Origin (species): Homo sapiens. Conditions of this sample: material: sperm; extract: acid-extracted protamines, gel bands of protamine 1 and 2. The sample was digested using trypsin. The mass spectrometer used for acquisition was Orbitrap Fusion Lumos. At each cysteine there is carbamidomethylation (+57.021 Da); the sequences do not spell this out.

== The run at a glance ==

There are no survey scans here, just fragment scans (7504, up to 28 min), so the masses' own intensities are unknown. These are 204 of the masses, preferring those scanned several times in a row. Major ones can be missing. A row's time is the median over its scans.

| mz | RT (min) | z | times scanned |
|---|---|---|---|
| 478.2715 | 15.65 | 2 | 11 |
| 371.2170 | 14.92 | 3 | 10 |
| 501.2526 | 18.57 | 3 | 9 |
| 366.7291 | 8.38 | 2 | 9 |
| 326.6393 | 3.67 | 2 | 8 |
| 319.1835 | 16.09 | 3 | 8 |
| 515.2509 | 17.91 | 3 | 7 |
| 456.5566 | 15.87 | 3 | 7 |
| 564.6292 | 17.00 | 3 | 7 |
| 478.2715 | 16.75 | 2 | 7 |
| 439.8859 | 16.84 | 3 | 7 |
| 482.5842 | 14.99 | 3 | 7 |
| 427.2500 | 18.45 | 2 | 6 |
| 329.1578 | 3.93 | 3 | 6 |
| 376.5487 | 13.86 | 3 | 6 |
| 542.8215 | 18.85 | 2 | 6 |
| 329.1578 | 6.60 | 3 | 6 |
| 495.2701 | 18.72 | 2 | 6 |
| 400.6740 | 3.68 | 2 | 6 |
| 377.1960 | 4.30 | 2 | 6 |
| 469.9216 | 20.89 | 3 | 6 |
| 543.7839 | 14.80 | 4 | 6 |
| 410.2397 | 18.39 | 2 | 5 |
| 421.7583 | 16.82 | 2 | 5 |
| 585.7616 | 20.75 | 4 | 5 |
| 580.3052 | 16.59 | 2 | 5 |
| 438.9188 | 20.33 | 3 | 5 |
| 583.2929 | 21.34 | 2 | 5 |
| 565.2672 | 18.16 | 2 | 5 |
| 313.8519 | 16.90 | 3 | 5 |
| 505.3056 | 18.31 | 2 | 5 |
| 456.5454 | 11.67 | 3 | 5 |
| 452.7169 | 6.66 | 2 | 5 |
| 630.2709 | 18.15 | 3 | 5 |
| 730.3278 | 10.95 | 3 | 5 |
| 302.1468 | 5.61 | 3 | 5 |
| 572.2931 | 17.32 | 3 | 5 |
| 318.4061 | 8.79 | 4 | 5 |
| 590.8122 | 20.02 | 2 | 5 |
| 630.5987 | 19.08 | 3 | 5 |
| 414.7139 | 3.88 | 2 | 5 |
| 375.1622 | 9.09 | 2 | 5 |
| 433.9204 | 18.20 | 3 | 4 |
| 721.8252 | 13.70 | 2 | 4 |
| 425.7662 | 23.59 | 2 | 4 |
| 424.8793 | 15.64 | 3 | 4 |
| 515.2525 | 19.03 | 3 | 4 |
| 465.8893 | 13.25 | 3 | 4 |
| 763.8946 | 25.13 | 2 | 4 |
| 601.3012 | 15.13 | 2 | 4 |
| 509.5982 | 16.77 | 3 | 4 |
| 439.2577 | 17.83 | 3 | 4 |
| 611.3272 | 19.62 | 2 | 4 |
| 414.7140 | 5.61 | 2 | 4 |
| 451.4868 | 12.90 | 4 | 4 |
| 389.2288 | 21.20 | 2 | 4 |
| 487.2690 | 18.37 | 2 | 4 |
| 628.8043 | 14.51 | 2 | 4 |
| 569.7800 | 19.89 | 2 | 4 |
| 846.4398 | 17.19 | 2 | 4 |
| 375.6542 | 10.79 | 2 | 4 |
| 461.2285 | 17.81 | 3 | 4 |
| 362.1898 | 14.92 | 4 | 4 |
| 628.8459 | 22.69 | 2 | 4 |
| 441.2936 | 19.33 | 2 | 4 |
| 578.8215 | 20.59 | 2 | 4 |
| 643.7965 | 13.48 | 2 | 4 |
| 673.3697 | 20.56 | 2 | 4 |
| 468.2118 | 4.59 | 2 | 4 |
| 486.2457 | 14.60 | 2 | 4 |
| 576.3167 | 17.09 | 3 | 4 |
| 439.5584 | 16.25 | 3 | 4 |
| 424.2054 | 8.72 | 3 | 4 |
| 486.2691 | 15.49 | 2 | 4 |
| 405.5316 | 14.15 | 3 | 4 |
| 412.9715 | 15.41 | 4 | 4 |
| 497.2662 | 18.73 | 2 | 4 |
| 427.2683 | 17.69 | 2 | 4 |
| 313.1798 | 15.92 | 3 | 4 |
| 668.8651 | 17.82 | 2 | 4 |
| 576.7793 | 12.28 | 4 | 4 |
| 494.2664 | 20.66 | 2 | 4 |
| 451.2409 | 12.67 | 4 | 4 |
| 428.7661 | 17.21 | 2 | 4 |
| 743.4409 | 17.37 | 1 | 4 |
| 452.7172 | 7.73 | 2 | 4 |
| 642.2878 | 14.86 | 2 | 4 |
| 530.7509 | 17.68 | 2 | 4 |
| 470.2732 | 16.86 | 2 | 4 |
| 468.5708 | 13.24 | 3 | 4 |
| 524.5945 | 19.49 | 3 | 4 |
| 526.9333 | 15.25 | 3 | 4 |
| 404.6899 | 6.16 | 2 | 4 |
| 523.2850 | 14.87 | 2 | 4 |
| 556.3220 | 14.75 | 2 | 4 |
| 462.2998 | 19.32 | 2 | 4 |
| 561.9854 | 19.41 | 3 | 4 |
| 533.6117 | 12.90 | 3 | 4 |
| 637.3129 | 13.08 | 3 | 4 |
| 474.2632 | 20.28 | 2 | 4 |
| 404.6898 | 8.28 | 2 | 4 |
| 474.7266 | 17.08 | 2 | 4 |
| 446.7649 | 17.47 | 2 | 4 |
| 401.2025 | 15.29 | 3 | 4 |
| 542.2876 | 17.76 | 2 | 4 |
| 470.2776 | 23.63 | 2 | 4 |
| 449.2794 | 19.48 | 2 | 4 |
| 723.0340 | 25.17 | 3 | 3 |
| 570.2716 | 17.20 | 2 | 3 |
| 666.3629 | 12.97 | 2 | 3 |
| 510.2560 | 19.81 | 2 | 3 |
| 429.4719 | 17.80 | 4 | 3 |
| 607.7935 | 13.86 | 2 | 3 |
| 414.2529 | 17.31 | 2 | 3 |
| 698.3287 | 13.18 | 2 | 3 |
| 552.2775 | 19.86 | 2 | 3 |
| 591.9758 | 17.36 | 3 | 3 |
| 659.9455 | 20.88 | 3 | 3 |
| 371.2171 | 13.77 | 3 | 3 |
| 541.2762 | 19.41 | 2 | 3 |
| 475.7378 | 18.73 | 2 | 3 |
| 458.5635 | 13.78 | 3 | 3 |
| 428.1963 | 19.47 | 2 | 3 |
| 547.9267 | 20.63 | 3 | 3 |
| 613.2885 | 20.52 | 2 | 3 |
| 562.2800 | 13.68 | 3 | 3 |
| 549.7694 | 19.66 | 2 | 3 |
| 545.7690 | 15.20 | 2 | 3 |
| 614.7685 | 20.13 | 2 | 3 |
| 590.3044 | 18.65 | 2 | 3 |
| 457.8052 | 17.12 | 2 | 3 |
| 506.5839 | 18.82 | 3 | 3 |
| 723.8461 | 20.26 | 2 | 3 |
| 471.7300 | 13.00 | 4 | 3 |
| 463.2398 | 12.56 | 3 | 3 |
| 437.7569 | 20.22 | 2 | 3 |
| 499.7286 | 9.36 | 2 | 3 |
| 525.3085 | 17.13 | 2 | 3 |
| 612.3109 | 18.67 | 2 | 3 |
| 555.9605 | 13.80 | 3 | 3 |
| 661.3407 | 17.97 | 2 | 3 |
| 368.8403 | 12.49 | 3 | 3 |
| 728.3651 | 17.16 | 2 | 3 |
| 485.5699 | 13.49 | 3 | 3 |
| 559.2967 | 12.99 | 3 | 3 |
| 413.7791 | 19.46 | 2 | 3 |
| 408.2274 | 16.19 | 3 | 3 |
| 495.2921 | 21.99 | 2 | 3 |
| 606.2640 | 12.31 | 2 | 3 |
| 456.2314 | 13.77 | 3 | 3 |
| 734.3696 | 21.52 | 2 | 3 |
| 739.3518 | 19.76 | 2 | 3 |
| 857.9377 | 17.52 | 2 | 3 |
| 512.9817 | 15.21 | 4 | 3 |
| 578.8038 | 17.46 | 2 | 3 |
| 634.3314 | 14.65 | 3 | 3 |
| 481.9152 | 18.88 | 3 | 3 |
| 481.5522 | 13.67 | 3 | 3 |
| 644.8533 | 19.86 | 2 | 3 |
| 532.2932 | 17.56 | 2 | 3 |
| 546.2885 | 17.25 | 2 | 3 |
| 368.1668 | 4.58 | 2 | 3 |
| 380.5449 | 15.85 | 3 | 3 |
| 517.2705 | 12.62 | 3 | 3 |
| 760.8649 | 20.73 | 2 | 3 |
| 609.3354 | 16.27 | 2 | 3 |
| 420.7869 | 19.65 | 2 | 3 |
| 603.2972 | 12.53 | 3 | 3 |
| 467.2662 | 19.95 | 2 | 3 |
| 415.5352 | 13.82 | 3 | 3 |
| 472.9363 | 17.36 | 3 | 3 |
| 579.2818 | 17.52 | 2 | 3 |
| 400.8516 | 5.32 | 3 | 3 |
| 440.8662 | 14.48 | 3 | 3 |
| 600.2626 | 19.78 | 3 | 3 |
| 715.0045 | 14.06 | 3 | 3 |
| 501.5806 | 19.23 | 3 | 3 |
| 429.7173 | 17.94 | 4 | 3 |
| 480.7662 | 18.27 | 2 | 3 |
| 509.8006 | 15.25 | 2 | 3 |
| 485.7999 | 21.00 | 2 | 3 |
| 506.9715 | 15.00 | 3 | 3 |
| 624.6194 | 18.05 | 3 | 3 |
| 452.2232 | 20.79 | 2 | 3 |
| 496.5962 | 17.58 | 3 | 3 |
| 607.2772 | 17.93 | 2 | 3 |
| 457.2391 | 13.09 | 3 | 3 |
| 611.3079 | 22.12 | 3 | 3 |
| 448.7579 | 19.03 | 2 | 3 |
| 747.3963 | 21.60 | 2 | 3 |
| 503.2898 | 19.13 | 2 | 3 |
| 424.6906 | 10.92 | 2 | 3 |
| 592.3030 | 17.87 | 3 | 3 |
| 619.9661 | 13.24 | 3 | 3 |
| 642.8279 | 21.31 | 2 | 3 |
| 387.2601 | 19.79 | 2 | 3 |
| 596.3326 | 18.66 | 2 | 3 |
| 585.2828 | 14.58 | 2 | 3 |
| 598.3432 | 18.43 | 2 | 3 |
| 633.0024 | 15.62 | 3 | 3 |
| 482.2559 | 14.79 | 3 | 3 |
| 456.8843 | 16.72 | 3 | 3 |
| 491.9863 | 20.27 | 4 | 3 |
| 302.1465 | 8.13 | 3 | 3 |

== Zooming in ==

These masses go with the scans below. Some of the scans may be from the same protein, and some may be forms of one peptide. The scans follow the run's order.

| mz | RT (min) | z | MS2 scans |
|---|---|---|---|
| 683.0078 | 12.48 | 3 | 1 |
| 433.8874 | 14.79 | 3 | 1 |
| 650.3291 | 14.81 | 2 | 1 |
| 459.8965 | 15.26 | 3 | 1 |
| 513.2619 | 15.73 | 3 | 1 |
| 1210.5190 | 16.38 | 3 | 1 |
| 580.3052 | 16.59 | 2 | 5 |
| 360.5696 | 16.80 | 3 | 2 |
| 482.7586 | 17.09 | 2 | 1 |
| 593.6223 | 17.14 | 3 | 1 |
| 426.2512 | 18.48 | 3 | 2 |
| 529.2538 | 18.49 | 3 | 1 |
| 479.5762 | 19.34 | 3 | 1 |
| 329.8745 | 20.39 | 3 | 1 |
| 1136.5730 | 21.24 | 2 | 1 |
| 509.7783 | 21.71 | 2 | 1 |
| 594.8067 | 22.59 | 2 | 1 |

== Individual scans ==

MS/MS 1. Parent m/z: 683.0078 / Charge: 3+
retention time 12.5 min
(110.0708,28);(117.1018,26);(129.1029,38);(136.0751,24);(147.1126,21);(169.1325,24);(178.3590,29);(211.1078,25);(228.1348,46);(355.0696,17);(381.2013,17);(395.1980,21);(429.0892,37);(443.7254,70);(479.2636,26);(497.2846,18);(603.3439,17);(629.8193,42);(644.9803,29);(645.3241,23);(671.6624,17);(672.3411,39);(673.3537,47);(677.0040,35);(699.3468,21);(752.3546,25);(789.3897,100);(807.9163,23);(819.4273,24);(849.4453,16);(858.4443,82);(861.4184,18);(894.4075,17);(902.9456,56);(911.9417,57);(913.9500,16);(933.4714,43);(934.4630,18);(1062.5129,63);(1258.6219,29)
Annotated peaks:
  147.1126 y1 +K
  603.3439 y5
  819.4273 y7 +TD
  933.4714 y8 +N
  1062.5129 y9 +E
  1258.6219 y11 +PV
  629.8193 y11^2+
  497.2846 b4
  789.3897 b6 +YE
  395.1980 b6^2+
  443.7254 b7^2+ +P
  129.1029 y1-18
  479.2636 b4-18
  677.0040 precursor-18^3+
  136.0751 imm. Y
Best hit: RKPDYEPVENTDEAQKK
Confidence in the match: 99%
Lower-ranked matches: none found

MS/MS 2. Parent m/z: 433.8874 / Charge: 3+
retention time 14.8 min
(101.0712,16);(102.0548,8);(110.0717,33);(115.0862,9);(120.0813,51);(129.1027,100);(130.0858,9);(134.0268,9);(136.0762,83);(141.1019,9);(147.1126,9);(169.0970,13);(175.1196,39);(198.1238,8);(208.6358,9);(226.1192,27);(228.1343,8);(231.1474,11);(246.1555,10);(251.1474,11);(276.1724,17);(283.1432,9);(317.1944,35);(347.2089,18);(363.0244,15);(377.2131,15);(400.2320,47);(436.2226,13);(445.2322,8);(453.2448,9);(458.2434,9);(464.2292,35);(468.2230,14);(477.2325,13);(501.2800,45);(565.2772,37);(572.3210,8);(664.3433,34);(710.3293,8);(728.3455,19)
Annotated peaks:
  175.1196 y1 +R
  246.1555 y2 +A
  317.1944 y3 +A
  464.2292 y4 +M[Oxidation]
  565.2772 y5 +T
  283.1432 y5^2+
  728.3455 y6 +Y
  477.2325 y8^2+ +PQ
  276.1724 b2 +FK
  347.2089 b3 +A
  572.3210 b5 +PQ
  400.2320 y4-64
  501.2800 y5-64
  664.3433 y6-64
  710.3293 y6-18
  445.2322 y8-64^2+
  468.2230 y8-18^2+
  141.1019 int(AP-28)
  169.0970 int(AP)
  198.1238 int(PQ-28)
  226.1192 int(PQ)
  101.0712 imm. Q
  120.0813 imm. F
  136.0762 imm. Y
Best hit: FKAPQYTM[Oxidation]AAR
Confidence in the match: 99%
Lower-ranked matches: none found

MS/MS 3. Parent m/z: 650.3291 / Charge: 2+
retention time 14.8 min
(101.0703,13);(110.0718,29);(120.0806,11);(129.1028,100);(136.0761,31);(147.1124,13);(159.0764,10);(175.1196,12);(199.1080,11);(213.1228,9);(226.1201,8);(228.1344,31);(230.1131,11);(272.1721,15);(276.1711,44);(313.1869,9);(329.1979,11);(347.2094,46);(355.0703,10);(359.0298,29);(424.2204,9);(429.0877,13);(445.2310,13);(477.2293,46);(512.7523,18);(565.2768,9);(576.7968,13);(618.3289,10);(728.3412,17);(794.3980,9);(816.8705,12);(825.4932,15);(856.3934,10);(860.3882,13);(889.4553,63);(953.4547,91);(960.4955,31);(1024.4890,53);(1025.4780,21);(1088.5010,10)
The same neutral mass as scan 2, in a different charge state and at about the same time. Shared peaks include that scan's b2, b3, y1, y5, y6 and y8^2+.
Annotated peaks:
  175.1196 y1 +R
  565.2768 y5
  728.3412 y6 +Y
  856.3934 y7 +Q
  953.4547 y8 +P
  477.2293 y8^2+
  1024.4890 y9 +A
  512.7523 y9^2+
  576.7968 y10^2+ +K
  276.1711 b2 +FK
  347.2094 b3 +A
  889.4553 y8-64
  445.2310 y8-64^2+
  960.4955 y9-64
  329.1979 b3-18
  618.3289 precursor-64^2+
  226.1201 int(PQ)
  101.0703 imm. Q
  120.0806 imm. F
  136.0761 imm. Y
Best hit: FKAPQYTM[Oxidation]AAR
Confidence in the match: 99%
Lower-ranked matches: none found

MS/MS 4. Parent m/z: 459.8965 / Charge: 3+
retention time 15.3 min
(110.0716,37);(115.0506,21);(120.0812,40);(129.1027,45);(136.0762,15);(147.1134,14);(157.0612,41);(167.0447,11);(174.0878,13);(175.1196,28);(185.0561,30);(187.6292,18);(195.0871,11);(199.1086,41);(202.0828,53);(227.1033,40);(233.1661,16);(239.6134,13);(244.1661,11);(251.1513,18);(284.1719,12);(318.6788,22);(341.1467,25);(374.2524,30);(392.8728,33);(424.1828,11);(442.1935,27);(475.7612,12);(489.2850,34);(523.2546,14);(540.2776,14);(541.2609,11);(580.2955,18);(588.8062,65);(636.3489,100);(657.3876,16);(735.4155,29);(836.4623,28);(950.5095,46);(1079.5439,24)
Annotated peaks:
  175.1196 y1 +R
  374.2524 y3 +AK
  187.6292 y3^2+
  489.2850 y4 +D
  636.3489 y5 +F
  318.6788 y5^2+
  735.4155 y6 +V
  836.4623 y7 +T
  950.5095 y8 +N
  475.7612 y8^2+
  1079.5439 y9 +E
  540.2776 y9^2+
  588.8062 y10^2+ +P
  392.8728 y10^3+
  202.0828 b2 +SN
  580.2955 y10-17^2+
  185.0561 b2-17
  174.0878 a2
  199.1086 int(PE-28)
  227.1033 int(PE)
  341.1467 int(NPE)
  442.1935 int(PENT)
  541.2609 int(PENTV)
  120.0812 imm. F
Best hit: SNPENTVFDAKR
Confidence in the match: 99%
Lower-ranked matches: none found

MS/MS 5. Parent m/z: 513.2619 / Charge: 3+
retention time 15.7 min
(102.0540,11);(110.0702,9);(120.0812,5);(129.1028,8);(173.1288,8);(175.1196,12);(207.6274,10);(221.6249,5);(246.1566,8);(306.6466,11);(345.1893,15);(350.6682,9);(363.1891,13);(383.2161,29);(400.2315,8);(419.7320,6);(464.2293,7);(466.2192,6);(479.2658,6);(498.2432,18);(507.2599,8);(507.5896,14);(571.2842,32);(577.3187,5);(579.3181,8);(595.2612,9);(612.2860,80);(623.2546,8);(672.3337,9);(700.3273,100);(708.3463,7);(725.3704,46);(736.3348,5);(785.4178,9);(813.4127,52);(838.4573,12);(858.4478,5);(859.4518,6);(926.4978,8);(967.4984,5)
Annotated peaks:
  175.1196 y1 +R
  246.1566 y2 +A
  383.2161 y3 +H
  498.2432 y4 +D
  612.2860 y5 +N
  306.6466 y5^2+
  725.3704 y6 +L
  363.1891 y6^2+
  838.4573 y7 +L
  419.7320 y7^2+
  967.4984 y8 +E
  345.1893 b3 +RTS
  221.6249 b4^2+ +P
  571.2842 b5 +E
  700.3273 b6 +E
  350.6682 b6^2+
  813.4127 b7 +L
  926.4978 b8 +L
  595.2612 y5-17
  708.3463 y6-17
  672.3337 a6
  785.4178 a7
  507.2599 precursor-18^3+
  507.5896 precursor-17^3+
  102.0540 imm. E
  110.0702 imm. H
Best hit: RTSPEELLNDHAR
Confidence in the match: 99%
Lower-ranked matches: none found

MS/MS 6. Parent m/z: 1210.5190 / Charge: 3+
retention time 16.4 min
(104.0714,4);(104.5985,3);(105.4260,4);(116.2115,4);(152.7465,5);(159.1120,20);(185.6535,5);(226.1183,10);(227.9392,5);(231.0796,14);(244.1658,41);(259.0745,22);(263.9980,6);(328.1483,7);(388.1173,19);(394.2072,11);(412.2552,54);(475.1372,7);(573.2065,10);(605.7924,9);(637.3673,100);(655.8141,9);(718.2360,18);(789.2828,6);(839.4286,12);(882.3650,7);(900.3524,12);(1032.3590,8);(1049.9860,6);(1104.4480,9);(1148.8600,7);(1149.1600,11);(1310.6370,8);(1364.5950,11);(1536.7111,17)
Annotated peaks:
  244.1658 y2 +PK
  412.2552 y4 +PA
  637.3673 y6 +PQ
  839.4286 y8 +SD
  1310.6370 y13
  655.8141 y13^2+
  1536.7111 y15 +PE
  1049.9860 y20^2+
  159.1120 a2
  226.1183 int(PQ)
  328.1483 int(PET)
  394.2072 int(PQPA)
Best hit: SVPCESNEANEANEAN[Deamidated]KTM[Oxidation]PETPTGDSDPQPAPK
Confidence in the match: 40%
Lower-ranked matches: SVPCESN[Deamidated]EANEANEANKTM[Oxidation]PETPTGDSDPQPAPK - 5%; SVPCESNEANEAN[Deamidated]EANKTM[Oxidation]PETPTGDSDPQPAPK - 5%; SVPCESNEAN[Deamidated]EANEANKTM[Oxidation]PETPTGDSDPQPAPK - 5%

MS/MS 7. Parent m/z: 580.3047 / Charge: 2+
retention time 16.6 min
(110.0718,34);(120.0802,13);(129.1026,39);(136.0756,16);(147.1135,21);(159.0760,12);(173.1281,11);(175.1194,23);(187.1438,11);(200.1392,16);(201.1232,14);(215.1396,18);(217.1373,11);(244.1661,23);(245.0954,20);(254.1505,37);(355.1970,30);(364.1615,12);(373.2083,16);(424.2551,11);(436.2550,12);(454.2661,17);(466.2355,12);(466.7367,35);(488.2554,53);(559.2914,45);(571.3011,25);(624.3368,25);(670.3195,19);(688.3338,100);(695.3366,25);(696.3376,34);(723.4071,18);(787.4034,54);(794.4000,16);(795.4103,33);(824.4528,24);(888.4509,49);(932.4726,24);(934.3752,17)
Annotated peaks:
  147.1135 y1 +K
  244.1661 y2 +P
  488.2554 y4 +PM[Oxidation]
  559.2914 y5 +A
  688.3338 y6 +E
  787.4034 y7 +V
  888.4509 y8 +T
  159.0760 b2 +GT
  373.2083 b4 +LT
  129.1026 y1-18
  424.2551 y4-64
  624.3368 y6-64
  670.3195 y6-18
  723.4071 y7-64
  824.4528 y8-64
  254.1505 b3-18
  355.1970 b4-18
  454.2661 b5-18
  571.3011 precursor-18^2+
  173.1281 int(TV-28)
  187.1438 int(TL-28)
  201.1232 int(TV)
  215.1396 int(TL)
  245.0954 int(PM[Oxidation])
Best hit: GTLTVEAPM[Oxidation]PK
Confidence in the match: 99%
Lower-ranked matches: none found

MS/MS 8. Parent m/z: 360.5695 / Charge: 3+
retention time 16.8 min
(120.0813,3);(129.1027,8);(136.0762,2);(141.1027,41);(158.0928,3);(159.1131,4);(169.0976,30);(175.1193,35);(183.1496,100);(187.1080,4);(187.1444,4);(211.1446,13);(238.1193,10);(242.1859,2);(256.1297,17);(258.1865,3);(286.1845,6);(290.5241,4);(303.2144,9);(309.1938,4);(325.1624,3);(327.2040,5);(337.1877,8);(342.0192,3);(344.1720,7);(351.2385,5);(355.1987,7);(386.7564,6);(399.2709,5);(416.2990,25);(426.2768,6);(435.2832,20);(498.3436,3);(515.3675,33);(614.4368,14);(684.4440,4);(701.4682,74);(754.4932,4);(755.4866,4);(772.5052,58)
Annotated peaks:
  175.1193 y1 +R
  303.2144 y2 +K
  416.2990 y3 +L
  515.3675 y4 +V
  258.1865 y4^2+
  614.4368 y5 +V
  701.4682 y6 +S
  351.2385 y6^2+
  772.5052 y7 +A
  386.7564 y7^2+
  435.2832 y8^2+ +P
  290.5241 y8^3+
  211.1446 b2 +PI
  158.0928 y1-17
  286.1845 y2-17
  399.2709 y3-17
  498.3436 y4-17
  684.4440 y6-17
  754.4932 y7-18
  426.2768 y8-18^2+
  183.1496 a2
  141.1027 int(PA-28)
  159.1131 int(SV-28)
  169.0976 int(PA)
  187.1080 int(SV)
  238.1193 int(PAS-18)
  242.1859 int(LK)
  256.1297 int(PAS)
  355.1987 int(PASV)
Best hit: PIPASVVLKR
Confidence in the match: 90%
Lower-ranked matches: none found

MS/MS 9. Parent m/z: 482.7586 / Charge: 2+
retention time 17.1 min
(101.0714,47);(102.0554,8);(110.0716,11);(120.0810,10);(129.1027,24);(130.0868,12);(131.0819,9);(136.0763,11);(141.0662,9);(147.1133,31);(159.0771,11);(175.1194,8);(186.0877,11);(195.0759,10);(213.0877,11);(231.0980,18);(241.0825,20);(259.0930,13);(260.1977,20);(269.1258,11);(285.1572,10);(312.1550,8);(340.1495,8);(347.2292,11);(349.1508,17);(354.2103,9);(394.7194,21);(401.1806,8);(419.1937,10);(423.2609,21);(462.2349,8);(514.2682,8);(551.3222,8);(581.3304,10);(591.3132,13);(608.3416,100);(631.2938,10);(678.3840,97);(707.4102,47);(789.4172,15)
Annotated peaks:
  147.1133 y1 +K
  260.1977 y2 +I
  347.2292 y3 +S
  581.3304 y5 +SF
  678.3840 y6 +P
  159.0771 b2 +AS
  129.1027 y1-18
  130.0868 y1-17
  789.4172 y7-17
  394.7194 y7-18^2+
  141.0662 b2-18
  269.1258 b3-18
  131.0819 a2
  419.1937 int(PSFS)
  101.0714 imm. Q
  120.0810 imm. F
Best hit: ASQPSFSIK
Confidence in the match: 99%
Lower-ranked matches: none found

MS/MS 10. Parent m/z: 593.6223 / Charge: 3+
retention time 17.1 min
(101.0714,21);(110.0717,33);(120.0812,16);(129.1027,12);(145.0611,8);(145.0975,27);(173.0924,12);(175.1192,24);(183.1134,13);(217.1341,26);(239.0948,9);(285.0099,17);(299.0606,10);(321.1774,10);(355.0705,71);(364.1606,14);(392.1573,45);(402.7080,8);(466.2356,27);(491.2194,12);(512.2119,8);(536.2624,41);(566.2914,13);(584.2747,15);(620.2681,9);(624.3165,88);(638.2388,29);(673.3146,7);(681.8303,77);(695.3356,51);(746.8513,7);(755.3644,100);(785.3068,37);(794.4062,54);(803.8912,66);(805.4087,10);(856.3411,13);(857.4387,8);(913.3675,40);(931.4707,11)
Annotated peaks:
  175.1192 y1 +R
  624.3165 y10^2+
  681.8303 y11^2+ +D
  755.3644 y12^2+ +F
  803.8912 y13^2+ +P
  536.2624 y13^3+
  173.0924 b2 +TA
  673.3146 y11-17^2+
  746.8513 y12-17^2+
  145.0975 a2
  101.0714 imm. Q
  120.0812 imm. F
Best hit: TAPFDSRFPNQNQTR
Confidence in the match: 90%
Lower-ranked matches: none found

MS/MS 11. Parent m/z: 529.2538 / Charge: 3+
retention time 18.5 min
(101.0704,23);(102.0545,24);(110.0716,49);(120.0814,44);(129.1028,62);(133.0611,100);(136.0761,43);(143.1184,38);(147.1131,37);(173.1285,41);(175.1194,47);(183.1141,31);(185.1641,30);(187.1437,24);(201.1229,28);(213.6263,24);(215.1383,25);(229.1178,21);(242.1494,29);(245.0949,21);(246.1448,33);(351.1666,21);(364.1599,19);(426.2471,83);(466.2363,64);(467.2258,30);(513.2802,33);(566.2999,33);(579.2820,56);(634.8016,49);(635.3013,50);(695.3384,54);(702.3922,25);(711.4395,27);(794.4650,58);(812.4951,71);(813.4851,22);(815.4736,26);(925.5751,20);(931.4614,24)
Annotated peaks:
  175.1194 y1 +R
  426.2471 y4 +PGP
  213.6263 y4^2+
  513.2802 y5 +S
  101.0704 a2
  102.0545 imm. E
Best hit: GAPM[Oxidation]LLAENCSPGPR
Confidence in the match: 60%
Lower-ranked matches: none found

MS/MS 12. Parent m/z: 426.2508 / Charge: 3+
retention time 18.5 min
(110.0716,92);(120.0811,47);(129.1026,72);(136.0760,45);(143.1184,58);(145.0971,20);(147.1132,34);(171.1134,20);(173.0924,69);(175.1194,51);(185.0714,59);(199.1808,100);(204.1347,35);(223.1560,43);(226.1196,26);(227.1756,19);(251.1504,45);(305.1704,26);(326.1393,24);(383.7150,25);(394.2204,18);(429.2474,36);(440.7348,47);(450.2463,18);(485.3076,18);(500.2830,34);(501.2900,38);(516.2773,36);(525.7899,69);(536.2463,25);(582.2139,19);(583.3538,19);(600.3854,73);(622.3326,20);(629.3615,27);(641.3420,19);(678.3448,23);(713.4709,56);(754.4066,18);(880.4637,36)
Annotated peaks:
  147.1132 y1 +K
  204.1347 y2 +G
  429.2474 y4 +PQ
  516.2773 y5 +S
  629.3615 y6 +L
  383.7150 y7^2+ +H
  880.4637 y9 +GG
  440.7348 y9^2+
  525.7899 y11^2+ +GI
  227.1756 b2 +LL
  129.1026 y1-18
  199.1808 a2
  110.0716 imm. H
Best hit: LLGIGGHLSPQGK
Confidence in the match: 99%
Lower-ranked matches: none found

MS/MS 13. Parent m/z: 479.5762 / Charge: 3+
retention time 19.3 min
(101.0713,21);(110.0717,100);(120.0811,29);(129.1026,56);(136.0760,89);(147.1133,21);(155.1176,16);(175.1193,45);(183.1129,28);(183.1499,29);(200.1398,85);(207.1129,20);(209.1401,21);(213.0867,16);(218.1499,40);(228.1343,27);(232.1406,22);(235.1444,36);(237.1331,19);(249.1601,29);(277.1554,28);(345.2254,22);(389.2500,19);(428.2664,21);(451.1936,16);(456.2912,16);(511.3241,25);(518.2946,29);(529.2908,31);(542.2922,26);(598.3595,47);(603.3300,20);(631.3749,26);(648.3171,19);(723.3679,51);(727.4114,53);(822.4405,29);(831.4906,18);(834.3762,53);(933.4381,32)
Annotated peaks:
  147.1133 y1 +K
  648.3171 y5
  834.3762 y7 +AD
  933.4381 y8 +V
  228.1343 b2 +NL
  129.1026 y1-18
  200.1398 a2
  110.0717 imm. H
  136.0760 imm. Y
Best hit: NLLYVADSYNHK
Confidence in the match: 90%
Lower-ranked matches: none found

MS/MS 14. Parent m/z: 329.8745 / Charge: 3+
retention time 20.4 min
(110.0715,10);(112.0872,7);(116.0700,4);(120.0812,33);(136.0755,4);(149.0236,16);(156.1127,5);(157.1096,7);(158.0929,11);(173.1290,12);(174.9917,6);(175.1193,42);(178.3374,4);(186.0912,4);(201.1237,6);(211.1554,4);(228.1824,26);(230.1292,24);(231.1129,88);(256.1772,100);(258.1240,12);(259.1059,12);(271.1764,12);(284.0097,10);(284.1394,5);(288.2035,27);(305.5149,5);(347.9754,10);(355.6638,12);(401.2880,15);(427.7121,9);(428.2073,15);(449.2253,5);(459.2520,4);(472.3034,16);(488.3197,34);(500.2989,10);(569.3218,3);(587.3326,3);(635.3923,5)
Annotated peaks:
  175.1193 y1 +R
  288.2035 y2 +L
  401.2880 y3 +L
  488.3197 y4 +S
  635.3923 y5 +F
  256.1772 b2 +RV
  500.2989 b4 +PF
  587.3326 b5 +S
  157.1096 y1-18
  158.0929 y1-17
  271.1764 y2-17
  569.3218 b5-18
  228.1824 a2
  472.3034 a4
  173.1290 int(SL-28)
  201.1237 int(SL)
  112.0872 imm. R-17
  120.0812 imm. F
Best hit: RVPFSLLR
Confidence in the match: 99%
Lower-ranked matches: none found

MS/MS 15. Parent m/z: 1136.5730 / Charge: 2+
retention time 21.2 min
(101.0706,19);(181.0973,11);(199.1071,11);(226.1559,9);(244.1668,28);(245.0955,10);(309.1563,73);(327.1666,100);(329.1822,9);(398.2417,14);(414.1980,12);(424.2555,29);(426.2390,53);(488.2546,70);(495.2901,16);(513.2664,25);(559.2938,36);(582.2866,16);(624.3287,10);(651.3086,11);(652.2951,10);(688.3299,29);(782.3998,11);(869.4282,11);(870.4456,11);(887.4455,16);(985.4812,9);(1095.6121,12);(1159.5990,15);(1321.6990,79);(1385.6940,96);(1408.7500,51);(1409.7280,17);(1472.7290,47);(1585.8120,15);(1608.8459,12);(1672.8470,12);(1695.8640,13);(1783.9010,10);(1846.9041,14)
Compared with scan 7, this peptide measures about 1112.54 Da heavier. Shared peaks include that scan's y2, y4, y5 and y6.
Annotated peaks:
  244.1668 y2 +PK
  488.2546 y4 +PM[Oxidation]
  559.2938 y5 +A
  688.3299 y6 +E
  1159.5990 y11
  1385.6940 y13 +PE
  1472.7290 y14 +S
  1585.8120 y15 +L
  1672.8470 y16 +S
  1846.9041 y18 +SS
  199.1071 b2 +PT
  327.1666 b3 +Q
  426.2390 b4 +V
  513.2664 b5 +S
  887.4455 b9
  226.1559 y2-18
  424.2555 y4-64
  495.2901 y5-64
  870.4456 y8-18
  1321.6990 y13-64
  1608.8459 y16-64
  181.0973 b2-18
  309.1563 b3-18
  582.2866 b6-18
  782.3998 b8-18
  869.4282 b9-18
  1695.8640 b17-18
  398.2417 a4
  245.0955 int(PM[Oxidation])
  329.1822 int(TQV)
  101.0706 imm. Q
Best hit: PTQVSSSLSPEGTLTVEAPM[Oxidation]PK
Confidence in the match: 99%
Lower-ranked matches: none found

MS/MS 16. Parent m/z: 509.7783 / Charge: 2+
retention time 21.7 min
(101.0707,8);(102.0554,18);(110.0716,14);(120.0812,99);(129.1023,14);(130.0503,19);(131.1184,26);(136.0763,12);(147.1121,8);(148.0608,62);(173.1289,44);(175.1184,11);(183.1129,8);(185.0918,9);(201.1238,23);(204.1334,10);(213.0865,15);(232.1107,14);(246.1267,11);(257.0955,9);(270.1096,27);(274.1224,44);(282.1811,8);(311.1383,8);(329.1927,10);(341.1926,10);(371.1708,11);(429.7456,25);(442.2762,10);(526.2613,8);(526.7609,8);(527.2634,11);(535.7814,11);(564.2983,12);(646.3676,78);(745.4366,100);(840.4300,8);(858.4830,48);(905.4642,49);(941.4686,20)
Annotated peaks:
  175.1184 y1 +R
  329.1927 y3 +GP
  442.2762 y4 +L
  646.3676 y6 +GF
  745.4366 y7 +V
  905.4642 y8 +C
  274.1224 b2 +IC
  246.1267 a2
  120.0812 imm. F
Best hit: ICVGFLGPR
Confidence in the match: 99%
Lower-ranked matches: none found

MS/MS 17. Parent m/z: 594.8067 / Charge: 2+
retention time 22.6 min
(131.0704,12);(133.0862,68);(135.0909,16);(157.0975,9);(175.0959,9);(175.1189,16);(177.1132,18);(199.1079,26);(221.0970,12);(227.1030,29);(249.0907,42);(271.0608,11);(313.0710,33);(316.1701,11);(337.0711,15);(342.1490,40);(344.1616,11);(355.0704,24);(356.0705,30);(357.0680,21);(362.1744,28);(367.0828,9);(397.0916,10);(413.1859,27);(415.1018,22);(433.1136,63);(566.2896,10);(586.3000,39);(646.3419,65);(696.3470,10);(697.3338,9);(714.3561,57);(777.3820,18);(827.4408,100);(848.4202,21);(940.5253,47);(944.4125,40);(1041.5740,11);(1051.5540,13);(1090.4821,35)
Annotated peaks:
  175.1189 y1 +R
  586.3000 y4 +TYF
  714.3561 y5 +Q
  827.4408 y6 +L
  940.5253 y7 +I
  1041.5740 y8 +T
  249.0907 b2 +M[Oxidation]T
  362.1744 b3 +I
  696.3470 y5-18
  697.3338 y5-17
  344.1616 b3-18
  221.0970 a2
Best hit: M[Oxidation]TILQTYFR
Confidence in the match: 99%
Lower-ranked matches: none found

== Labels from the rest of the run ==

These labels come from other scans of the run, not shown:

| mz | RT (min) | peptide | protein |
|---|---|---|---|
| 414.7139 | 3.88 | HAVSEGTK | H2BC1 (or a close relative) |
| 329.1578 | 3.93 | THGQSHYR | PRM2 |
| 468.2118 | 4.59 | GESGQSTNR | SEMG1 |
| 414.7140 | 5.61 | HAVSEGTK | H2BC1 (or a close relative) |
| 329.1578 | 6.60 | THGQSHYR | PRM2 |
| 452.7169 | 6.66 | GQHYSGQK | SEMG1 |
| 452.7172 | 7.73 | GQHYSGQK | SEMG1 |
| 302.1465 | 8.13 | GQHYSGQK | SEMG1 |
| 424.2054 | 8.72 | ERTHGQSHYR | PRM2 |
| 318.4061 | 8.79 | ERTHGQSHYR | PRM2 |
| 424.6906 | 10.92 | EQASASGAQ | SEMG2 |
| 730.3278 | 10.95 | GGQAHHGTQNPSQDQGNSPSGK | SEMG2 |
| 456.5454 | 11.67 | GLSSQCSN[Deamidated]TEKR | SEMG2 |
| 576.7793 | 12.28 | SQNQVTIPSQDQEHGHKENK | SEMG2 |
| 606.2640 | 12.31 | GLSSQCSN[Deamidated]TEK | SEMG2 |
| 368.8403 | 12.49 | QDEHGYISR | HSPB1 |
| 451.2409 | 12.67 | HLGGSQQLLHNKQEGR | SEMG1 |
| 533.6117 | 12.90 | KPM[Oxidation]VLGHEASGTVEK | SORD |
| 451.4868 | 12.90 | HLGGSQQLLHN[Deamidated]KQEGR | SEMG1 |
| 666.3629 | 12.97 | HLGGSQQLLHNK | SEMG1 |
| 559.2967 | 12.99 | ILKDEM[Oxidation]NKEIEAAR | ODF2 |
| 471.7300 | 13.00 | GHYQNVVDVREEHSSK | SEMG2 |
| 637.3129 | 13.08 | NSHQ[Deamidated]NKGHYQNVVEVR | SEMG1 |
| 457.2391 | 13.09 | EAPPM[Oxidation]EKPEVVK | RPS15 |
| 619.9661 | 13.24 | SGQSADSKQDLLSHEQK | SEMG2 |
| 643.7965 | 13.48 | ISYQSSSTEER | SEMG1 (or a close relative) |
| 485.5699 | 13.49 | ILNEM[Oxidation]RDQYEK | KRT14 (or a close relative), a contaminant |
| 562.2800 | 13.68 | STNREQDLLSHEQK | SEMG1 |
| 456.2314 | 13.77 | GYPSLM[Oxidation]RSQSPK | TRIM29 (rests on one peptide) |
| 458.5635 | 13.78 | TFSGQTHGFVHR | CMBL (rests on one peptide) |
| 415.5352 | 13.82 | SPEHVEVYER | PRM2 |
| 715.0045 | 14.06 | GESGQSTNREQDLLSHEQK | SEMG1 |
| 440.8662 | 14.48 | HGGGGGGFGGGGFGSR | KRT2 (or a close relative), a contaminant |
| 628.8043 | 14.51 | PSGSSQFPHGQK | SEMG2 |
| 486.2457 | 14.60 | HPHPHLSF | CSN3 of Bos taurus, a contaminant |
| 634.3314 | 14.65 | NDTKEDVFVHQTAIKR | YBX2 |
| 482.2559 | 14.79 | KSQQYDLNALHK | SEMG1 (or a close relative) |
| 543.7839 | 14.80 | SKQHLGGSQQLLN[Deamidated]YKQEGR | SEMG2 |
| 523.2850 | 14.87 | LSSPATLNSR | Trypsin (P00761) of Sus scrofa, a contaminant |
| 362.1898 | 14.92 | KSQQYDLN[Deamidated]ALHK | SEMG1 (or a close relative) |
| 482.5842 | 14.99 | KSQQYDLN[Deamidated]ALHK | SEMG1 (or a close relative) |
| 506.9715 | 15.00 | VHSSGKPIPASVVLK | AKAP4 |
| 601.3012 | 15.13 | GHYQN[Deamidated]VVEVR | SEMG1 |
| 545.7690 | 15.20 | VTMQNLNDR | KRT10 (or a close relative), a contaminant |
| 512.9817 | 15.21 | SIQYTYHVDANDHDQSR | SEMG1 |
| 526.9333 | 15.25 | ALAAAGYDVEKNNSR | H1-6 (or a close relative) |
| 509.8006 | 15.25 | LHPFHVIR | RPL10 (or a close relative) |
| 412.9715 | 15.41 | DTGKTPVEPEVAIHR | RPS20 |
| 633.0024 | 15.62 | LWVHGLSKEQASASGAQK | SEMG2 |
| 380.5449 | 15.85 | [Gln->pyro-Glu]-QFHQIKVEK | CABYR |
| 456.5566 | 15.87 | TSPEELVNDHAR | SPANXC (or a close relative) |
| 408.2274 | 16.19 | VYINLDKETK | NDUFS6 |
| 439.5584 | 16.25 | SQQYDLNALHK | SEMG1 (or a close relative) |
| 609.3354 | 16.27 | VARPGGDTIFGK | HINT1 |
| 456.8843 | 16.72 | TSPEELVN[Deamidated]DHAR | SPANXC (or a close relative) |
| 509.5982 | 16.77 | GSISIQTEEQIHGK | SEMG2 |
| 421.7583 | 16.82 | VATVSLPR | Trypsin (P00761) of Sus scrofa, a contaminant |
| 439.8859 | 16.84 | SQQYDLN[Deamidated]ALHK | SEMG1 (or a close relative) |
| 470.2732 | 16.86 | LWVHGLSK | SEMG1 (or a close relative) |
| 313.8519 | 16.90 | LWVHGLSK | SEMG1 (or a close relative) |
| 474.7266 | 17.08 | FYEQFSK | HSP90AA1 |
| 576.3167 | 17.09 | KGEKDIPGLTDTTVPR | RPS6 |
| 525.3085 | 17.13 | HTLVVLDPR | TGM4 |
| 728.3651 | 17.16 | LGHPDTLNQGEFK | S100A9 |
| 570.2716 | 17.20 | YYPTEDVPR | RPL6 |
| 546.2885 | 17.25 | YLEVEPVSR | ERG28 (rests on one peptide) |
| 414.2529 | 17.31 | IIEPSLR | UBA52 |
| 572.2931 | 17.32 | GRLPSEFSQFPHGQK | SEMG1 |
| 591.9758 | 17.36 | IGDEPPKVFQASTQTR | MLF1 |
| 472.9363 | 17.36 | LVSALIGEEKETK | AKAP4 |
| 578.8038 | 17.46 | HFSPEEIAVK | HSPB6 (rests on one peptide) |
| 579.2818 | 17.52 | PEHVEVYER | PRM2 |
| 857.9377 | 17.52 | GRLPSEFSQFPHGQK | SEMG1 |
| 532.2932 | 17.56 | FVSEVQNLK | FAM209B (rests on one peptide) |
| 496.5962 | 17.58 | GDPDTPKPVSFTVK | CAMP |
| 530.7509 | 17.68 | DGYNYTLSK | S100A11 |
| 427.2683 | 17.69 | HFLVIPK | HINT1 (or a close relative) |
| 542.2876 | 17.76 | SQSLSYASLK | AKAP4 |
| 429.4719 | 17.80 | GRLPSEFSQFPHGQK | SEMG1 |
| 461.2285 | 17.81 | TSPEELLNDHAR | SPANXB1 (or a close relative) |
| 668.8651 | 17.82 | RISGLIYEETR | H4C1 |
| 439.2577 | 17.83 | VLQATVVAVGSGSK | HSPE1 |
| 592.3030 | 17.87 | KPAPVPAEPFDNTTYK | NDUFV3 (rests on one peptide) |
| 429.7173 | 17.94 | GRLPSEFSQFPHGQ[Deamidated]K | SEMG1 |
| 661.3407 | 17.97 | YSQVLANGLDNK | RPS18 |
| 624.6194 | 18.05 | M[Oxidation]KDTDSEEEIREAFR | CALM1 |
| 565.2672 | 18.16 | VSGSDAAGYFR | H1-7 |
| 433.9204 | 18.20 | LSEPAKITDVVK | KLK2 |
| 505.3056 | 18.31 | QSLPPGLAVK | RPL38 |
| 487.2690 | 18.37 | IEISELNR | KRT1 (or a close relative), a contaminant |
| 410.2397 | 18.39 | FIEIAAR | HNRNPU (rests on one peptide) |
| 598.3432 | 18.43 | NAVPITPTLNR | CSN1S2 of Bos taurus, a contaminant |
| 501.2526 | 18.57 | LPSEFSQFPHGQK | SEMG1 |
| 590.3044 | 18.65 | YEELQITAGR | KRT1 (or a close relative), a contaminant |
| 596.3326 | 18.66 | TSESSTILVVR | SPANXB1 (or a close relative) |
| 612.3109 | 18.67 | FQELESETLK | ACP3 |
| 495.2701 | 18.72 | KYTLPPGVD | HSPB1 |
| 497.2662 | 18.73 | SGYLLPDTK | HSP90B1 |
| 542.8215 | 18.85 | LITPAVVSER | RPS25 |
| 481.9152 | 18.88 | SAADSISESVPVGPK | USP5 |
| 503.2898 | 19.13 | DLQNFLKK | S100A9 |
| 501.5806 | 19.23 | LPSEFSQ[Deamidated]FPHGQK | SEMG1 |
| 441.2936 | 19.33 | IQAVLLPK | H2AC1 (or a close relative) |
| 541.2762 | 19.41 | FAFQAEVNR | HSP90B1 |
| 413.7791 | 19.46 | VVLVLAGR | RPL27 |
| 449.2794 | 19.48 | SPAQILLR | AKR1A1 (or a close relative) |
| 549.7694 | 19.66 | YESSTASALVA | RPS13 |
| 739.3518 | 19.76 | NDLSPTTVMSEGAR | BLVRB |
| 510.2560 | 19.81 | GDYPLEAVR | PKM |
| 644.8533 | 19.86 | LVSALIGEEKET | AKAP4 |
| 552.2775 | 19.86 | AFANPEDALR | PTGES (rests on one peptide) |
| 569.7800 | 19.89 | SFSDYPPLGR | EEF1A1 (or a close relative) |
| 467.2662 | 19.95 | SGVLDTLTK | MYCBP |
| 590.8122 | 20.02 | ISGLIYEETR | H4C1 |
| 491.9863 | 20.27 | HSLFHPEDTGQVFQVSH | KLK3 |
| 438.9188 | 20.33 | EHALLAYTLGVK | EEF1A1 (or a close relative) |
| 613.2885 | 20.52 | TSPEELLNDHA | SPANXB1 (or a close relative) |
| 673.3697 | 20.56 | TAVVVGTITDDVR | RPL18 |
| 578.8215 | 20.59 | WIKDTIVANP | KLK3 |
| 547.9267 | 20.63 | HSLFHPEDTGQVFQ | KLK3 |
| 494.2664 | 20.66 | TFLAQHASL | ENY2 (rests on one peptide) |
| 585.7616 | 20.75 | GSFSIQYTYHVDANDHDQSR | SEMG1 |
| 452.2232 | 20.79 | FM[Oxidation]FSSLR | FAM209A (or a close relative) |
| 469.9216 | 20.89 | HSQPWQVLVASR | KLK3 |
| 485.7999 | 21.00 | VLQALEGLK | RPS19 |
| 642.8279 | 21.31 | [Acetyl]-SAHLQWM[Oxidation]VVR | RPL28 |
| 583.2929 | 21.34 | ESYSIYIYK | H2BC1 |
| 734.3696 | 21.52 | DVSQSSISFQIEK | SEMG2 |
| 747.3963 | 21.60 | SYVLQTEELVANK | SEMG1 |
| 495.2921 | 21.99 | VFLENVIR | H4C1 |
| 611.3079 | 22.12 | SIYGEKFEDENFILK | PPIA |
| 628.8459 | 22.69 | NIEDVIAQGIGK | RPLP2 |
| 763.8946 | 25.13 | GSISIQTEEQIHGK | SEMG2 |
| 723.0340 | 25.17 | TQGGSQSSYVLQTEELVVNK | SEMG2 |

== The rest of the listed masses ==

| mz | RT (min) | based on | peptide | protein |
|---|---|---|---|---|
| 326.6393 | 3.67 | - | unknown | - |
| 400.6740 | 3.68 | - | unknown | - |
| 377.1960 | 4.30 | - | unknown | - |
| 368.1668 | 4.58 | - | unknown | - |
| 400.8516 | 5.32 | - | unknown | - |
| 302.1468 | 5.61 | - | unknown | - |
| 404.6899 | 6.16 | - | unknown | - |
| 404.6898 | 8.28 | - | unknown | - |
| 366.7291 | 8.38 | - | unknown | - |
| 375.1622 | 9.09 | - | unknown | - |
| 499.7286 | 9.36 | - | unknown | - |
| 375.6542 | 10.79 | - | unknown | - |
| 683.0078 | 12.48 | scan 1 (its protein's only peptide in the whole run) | RKPDYEPVENTDEAQKK | ARFGAP3 (rests on one peptide) |
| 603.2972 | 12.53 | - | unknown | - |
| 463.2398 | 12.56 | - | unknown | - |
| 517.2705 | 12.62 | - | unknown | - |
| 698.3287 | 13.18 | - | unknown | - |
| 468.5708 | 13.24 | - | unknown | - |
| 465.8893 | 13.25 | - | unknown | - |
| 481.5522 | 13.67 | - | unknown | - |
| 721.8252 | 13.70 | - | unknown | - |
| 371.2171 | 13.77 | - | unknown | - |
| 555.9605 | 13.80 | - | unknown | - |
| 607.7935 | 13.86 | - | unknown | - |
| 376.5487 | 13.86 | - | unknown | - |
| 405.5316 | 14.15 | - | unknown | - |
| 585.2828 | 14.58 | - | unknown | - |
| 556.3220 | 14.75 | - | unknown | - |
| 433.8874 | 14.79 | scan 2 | FKAPQYTM[Oxidation]AAR | CIMAP1A |
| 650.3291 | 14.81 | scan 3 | FKAPQYTM[Oxidation]AAR | CIMAP1A |
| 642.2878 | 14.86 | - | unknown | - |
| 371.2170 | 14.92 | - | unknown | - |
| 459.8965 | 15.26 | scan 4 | SNPENTVFDAKR | HSPA5 |
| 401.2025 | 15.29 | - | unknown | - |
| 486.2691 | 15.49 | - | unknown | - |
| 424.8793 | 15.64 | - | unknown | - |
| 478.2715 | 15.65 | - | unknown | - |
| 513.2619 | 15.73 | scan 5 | RTSPEELLNDHAR | SPANXB1 (or a close relative) |
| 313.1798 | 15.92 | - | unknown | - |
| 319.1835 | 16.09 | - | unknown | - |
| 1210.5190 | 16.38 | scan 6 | SVPCESNEANEANEAN[Deamidated]KTM[Oxidation]PETPTGDSDPQPAPK (only a guess) | SPANXB1, if the peptide is right |
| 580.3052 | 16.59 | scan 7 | GTLTVEAPM[Oxidation]PK | HSPB1 |
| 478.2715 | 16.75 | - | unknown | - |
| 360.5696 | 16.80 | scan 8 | PIPASVVLKR | AKAP4 |
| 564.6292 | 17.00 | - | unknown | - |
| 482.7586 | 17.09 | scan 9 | ASQPSFSIK | CIMAP1A |
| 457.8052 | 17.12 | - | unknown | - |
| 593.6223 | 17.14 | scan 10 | TAPFDSRFPNQNQTR | COX6B1 |
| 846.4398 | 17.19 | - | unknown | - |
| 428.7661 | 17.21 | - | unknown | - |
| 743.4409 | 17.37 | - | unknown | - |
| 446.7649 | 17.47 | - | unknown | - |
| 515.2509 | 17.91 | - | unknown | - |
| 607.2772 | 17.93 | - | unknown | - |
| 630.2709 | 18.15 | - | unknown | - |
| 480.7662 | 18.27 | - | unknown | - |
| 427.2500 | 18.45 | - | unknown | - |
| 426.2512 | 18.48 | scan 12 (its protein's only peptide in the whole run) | LLGIGGHLSPQGK | CELSR2 (rests on one peptide) |
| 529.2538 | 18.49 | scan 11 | GAPM[Oxidation]LLAENCSPGPR (uncertain) | CIMAP1A, if the peptide is right |
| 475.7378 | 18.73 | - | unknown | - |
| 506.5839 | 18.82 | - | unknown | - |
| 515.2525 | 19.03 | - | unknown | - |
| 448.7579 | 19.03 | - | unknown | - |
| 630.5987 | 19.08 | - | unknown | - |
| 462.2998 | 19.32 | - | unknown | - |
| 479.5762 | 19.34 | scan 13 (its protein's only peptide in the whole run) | NLLYVADSYNHK | NHLRC2 (rests on one peptide) |
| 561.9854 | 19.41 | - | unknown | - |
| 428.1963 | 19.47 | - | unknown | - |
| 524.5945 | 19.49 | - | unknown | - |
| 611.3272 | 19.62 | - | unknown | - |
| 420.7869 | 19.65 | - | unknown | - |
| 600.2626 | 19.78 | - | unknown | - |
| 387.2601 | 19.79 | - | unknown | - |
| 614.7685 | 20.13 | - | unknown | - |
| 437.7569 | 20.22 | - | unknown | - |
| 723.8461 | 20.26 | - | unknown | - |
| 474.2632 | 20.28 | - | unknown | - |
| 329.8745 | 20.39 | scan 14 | RVPFSLLR | HSPB1 |
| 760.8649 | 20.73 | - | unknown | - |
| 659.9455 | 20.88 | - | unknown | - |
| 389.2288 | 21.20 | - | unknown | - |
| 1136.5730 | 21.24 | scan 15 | PTQVSSSLSPEGTLTVEAPM[Oxidation]PK | HSPB1 |
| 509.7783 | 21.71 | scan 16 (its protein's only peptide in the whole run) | ICVGFLGPR | SPAG11A (rests on one peptide) |
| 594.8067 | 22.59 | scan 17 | M[Oxidation]TILQTYFR | ATP6V1G1 |
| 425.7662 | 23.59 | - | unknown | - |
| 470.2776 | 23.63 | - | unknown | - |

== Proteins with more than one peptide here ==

- Scans 2, 3 and 9: 2 peptides of Ciliary microtubule associated protein 1A (CIMAP1A, Q96PU9). These scans cover residues 156-164 and 195-205 of its 254 residues. Scan 11 may belong here too.
- Scans 7, 14 and 15: 3 peptides of Heat shock protein beta-1 (HSPB1, P04792). These scans cover residues 5-12 and 150-171 of its 205 residues.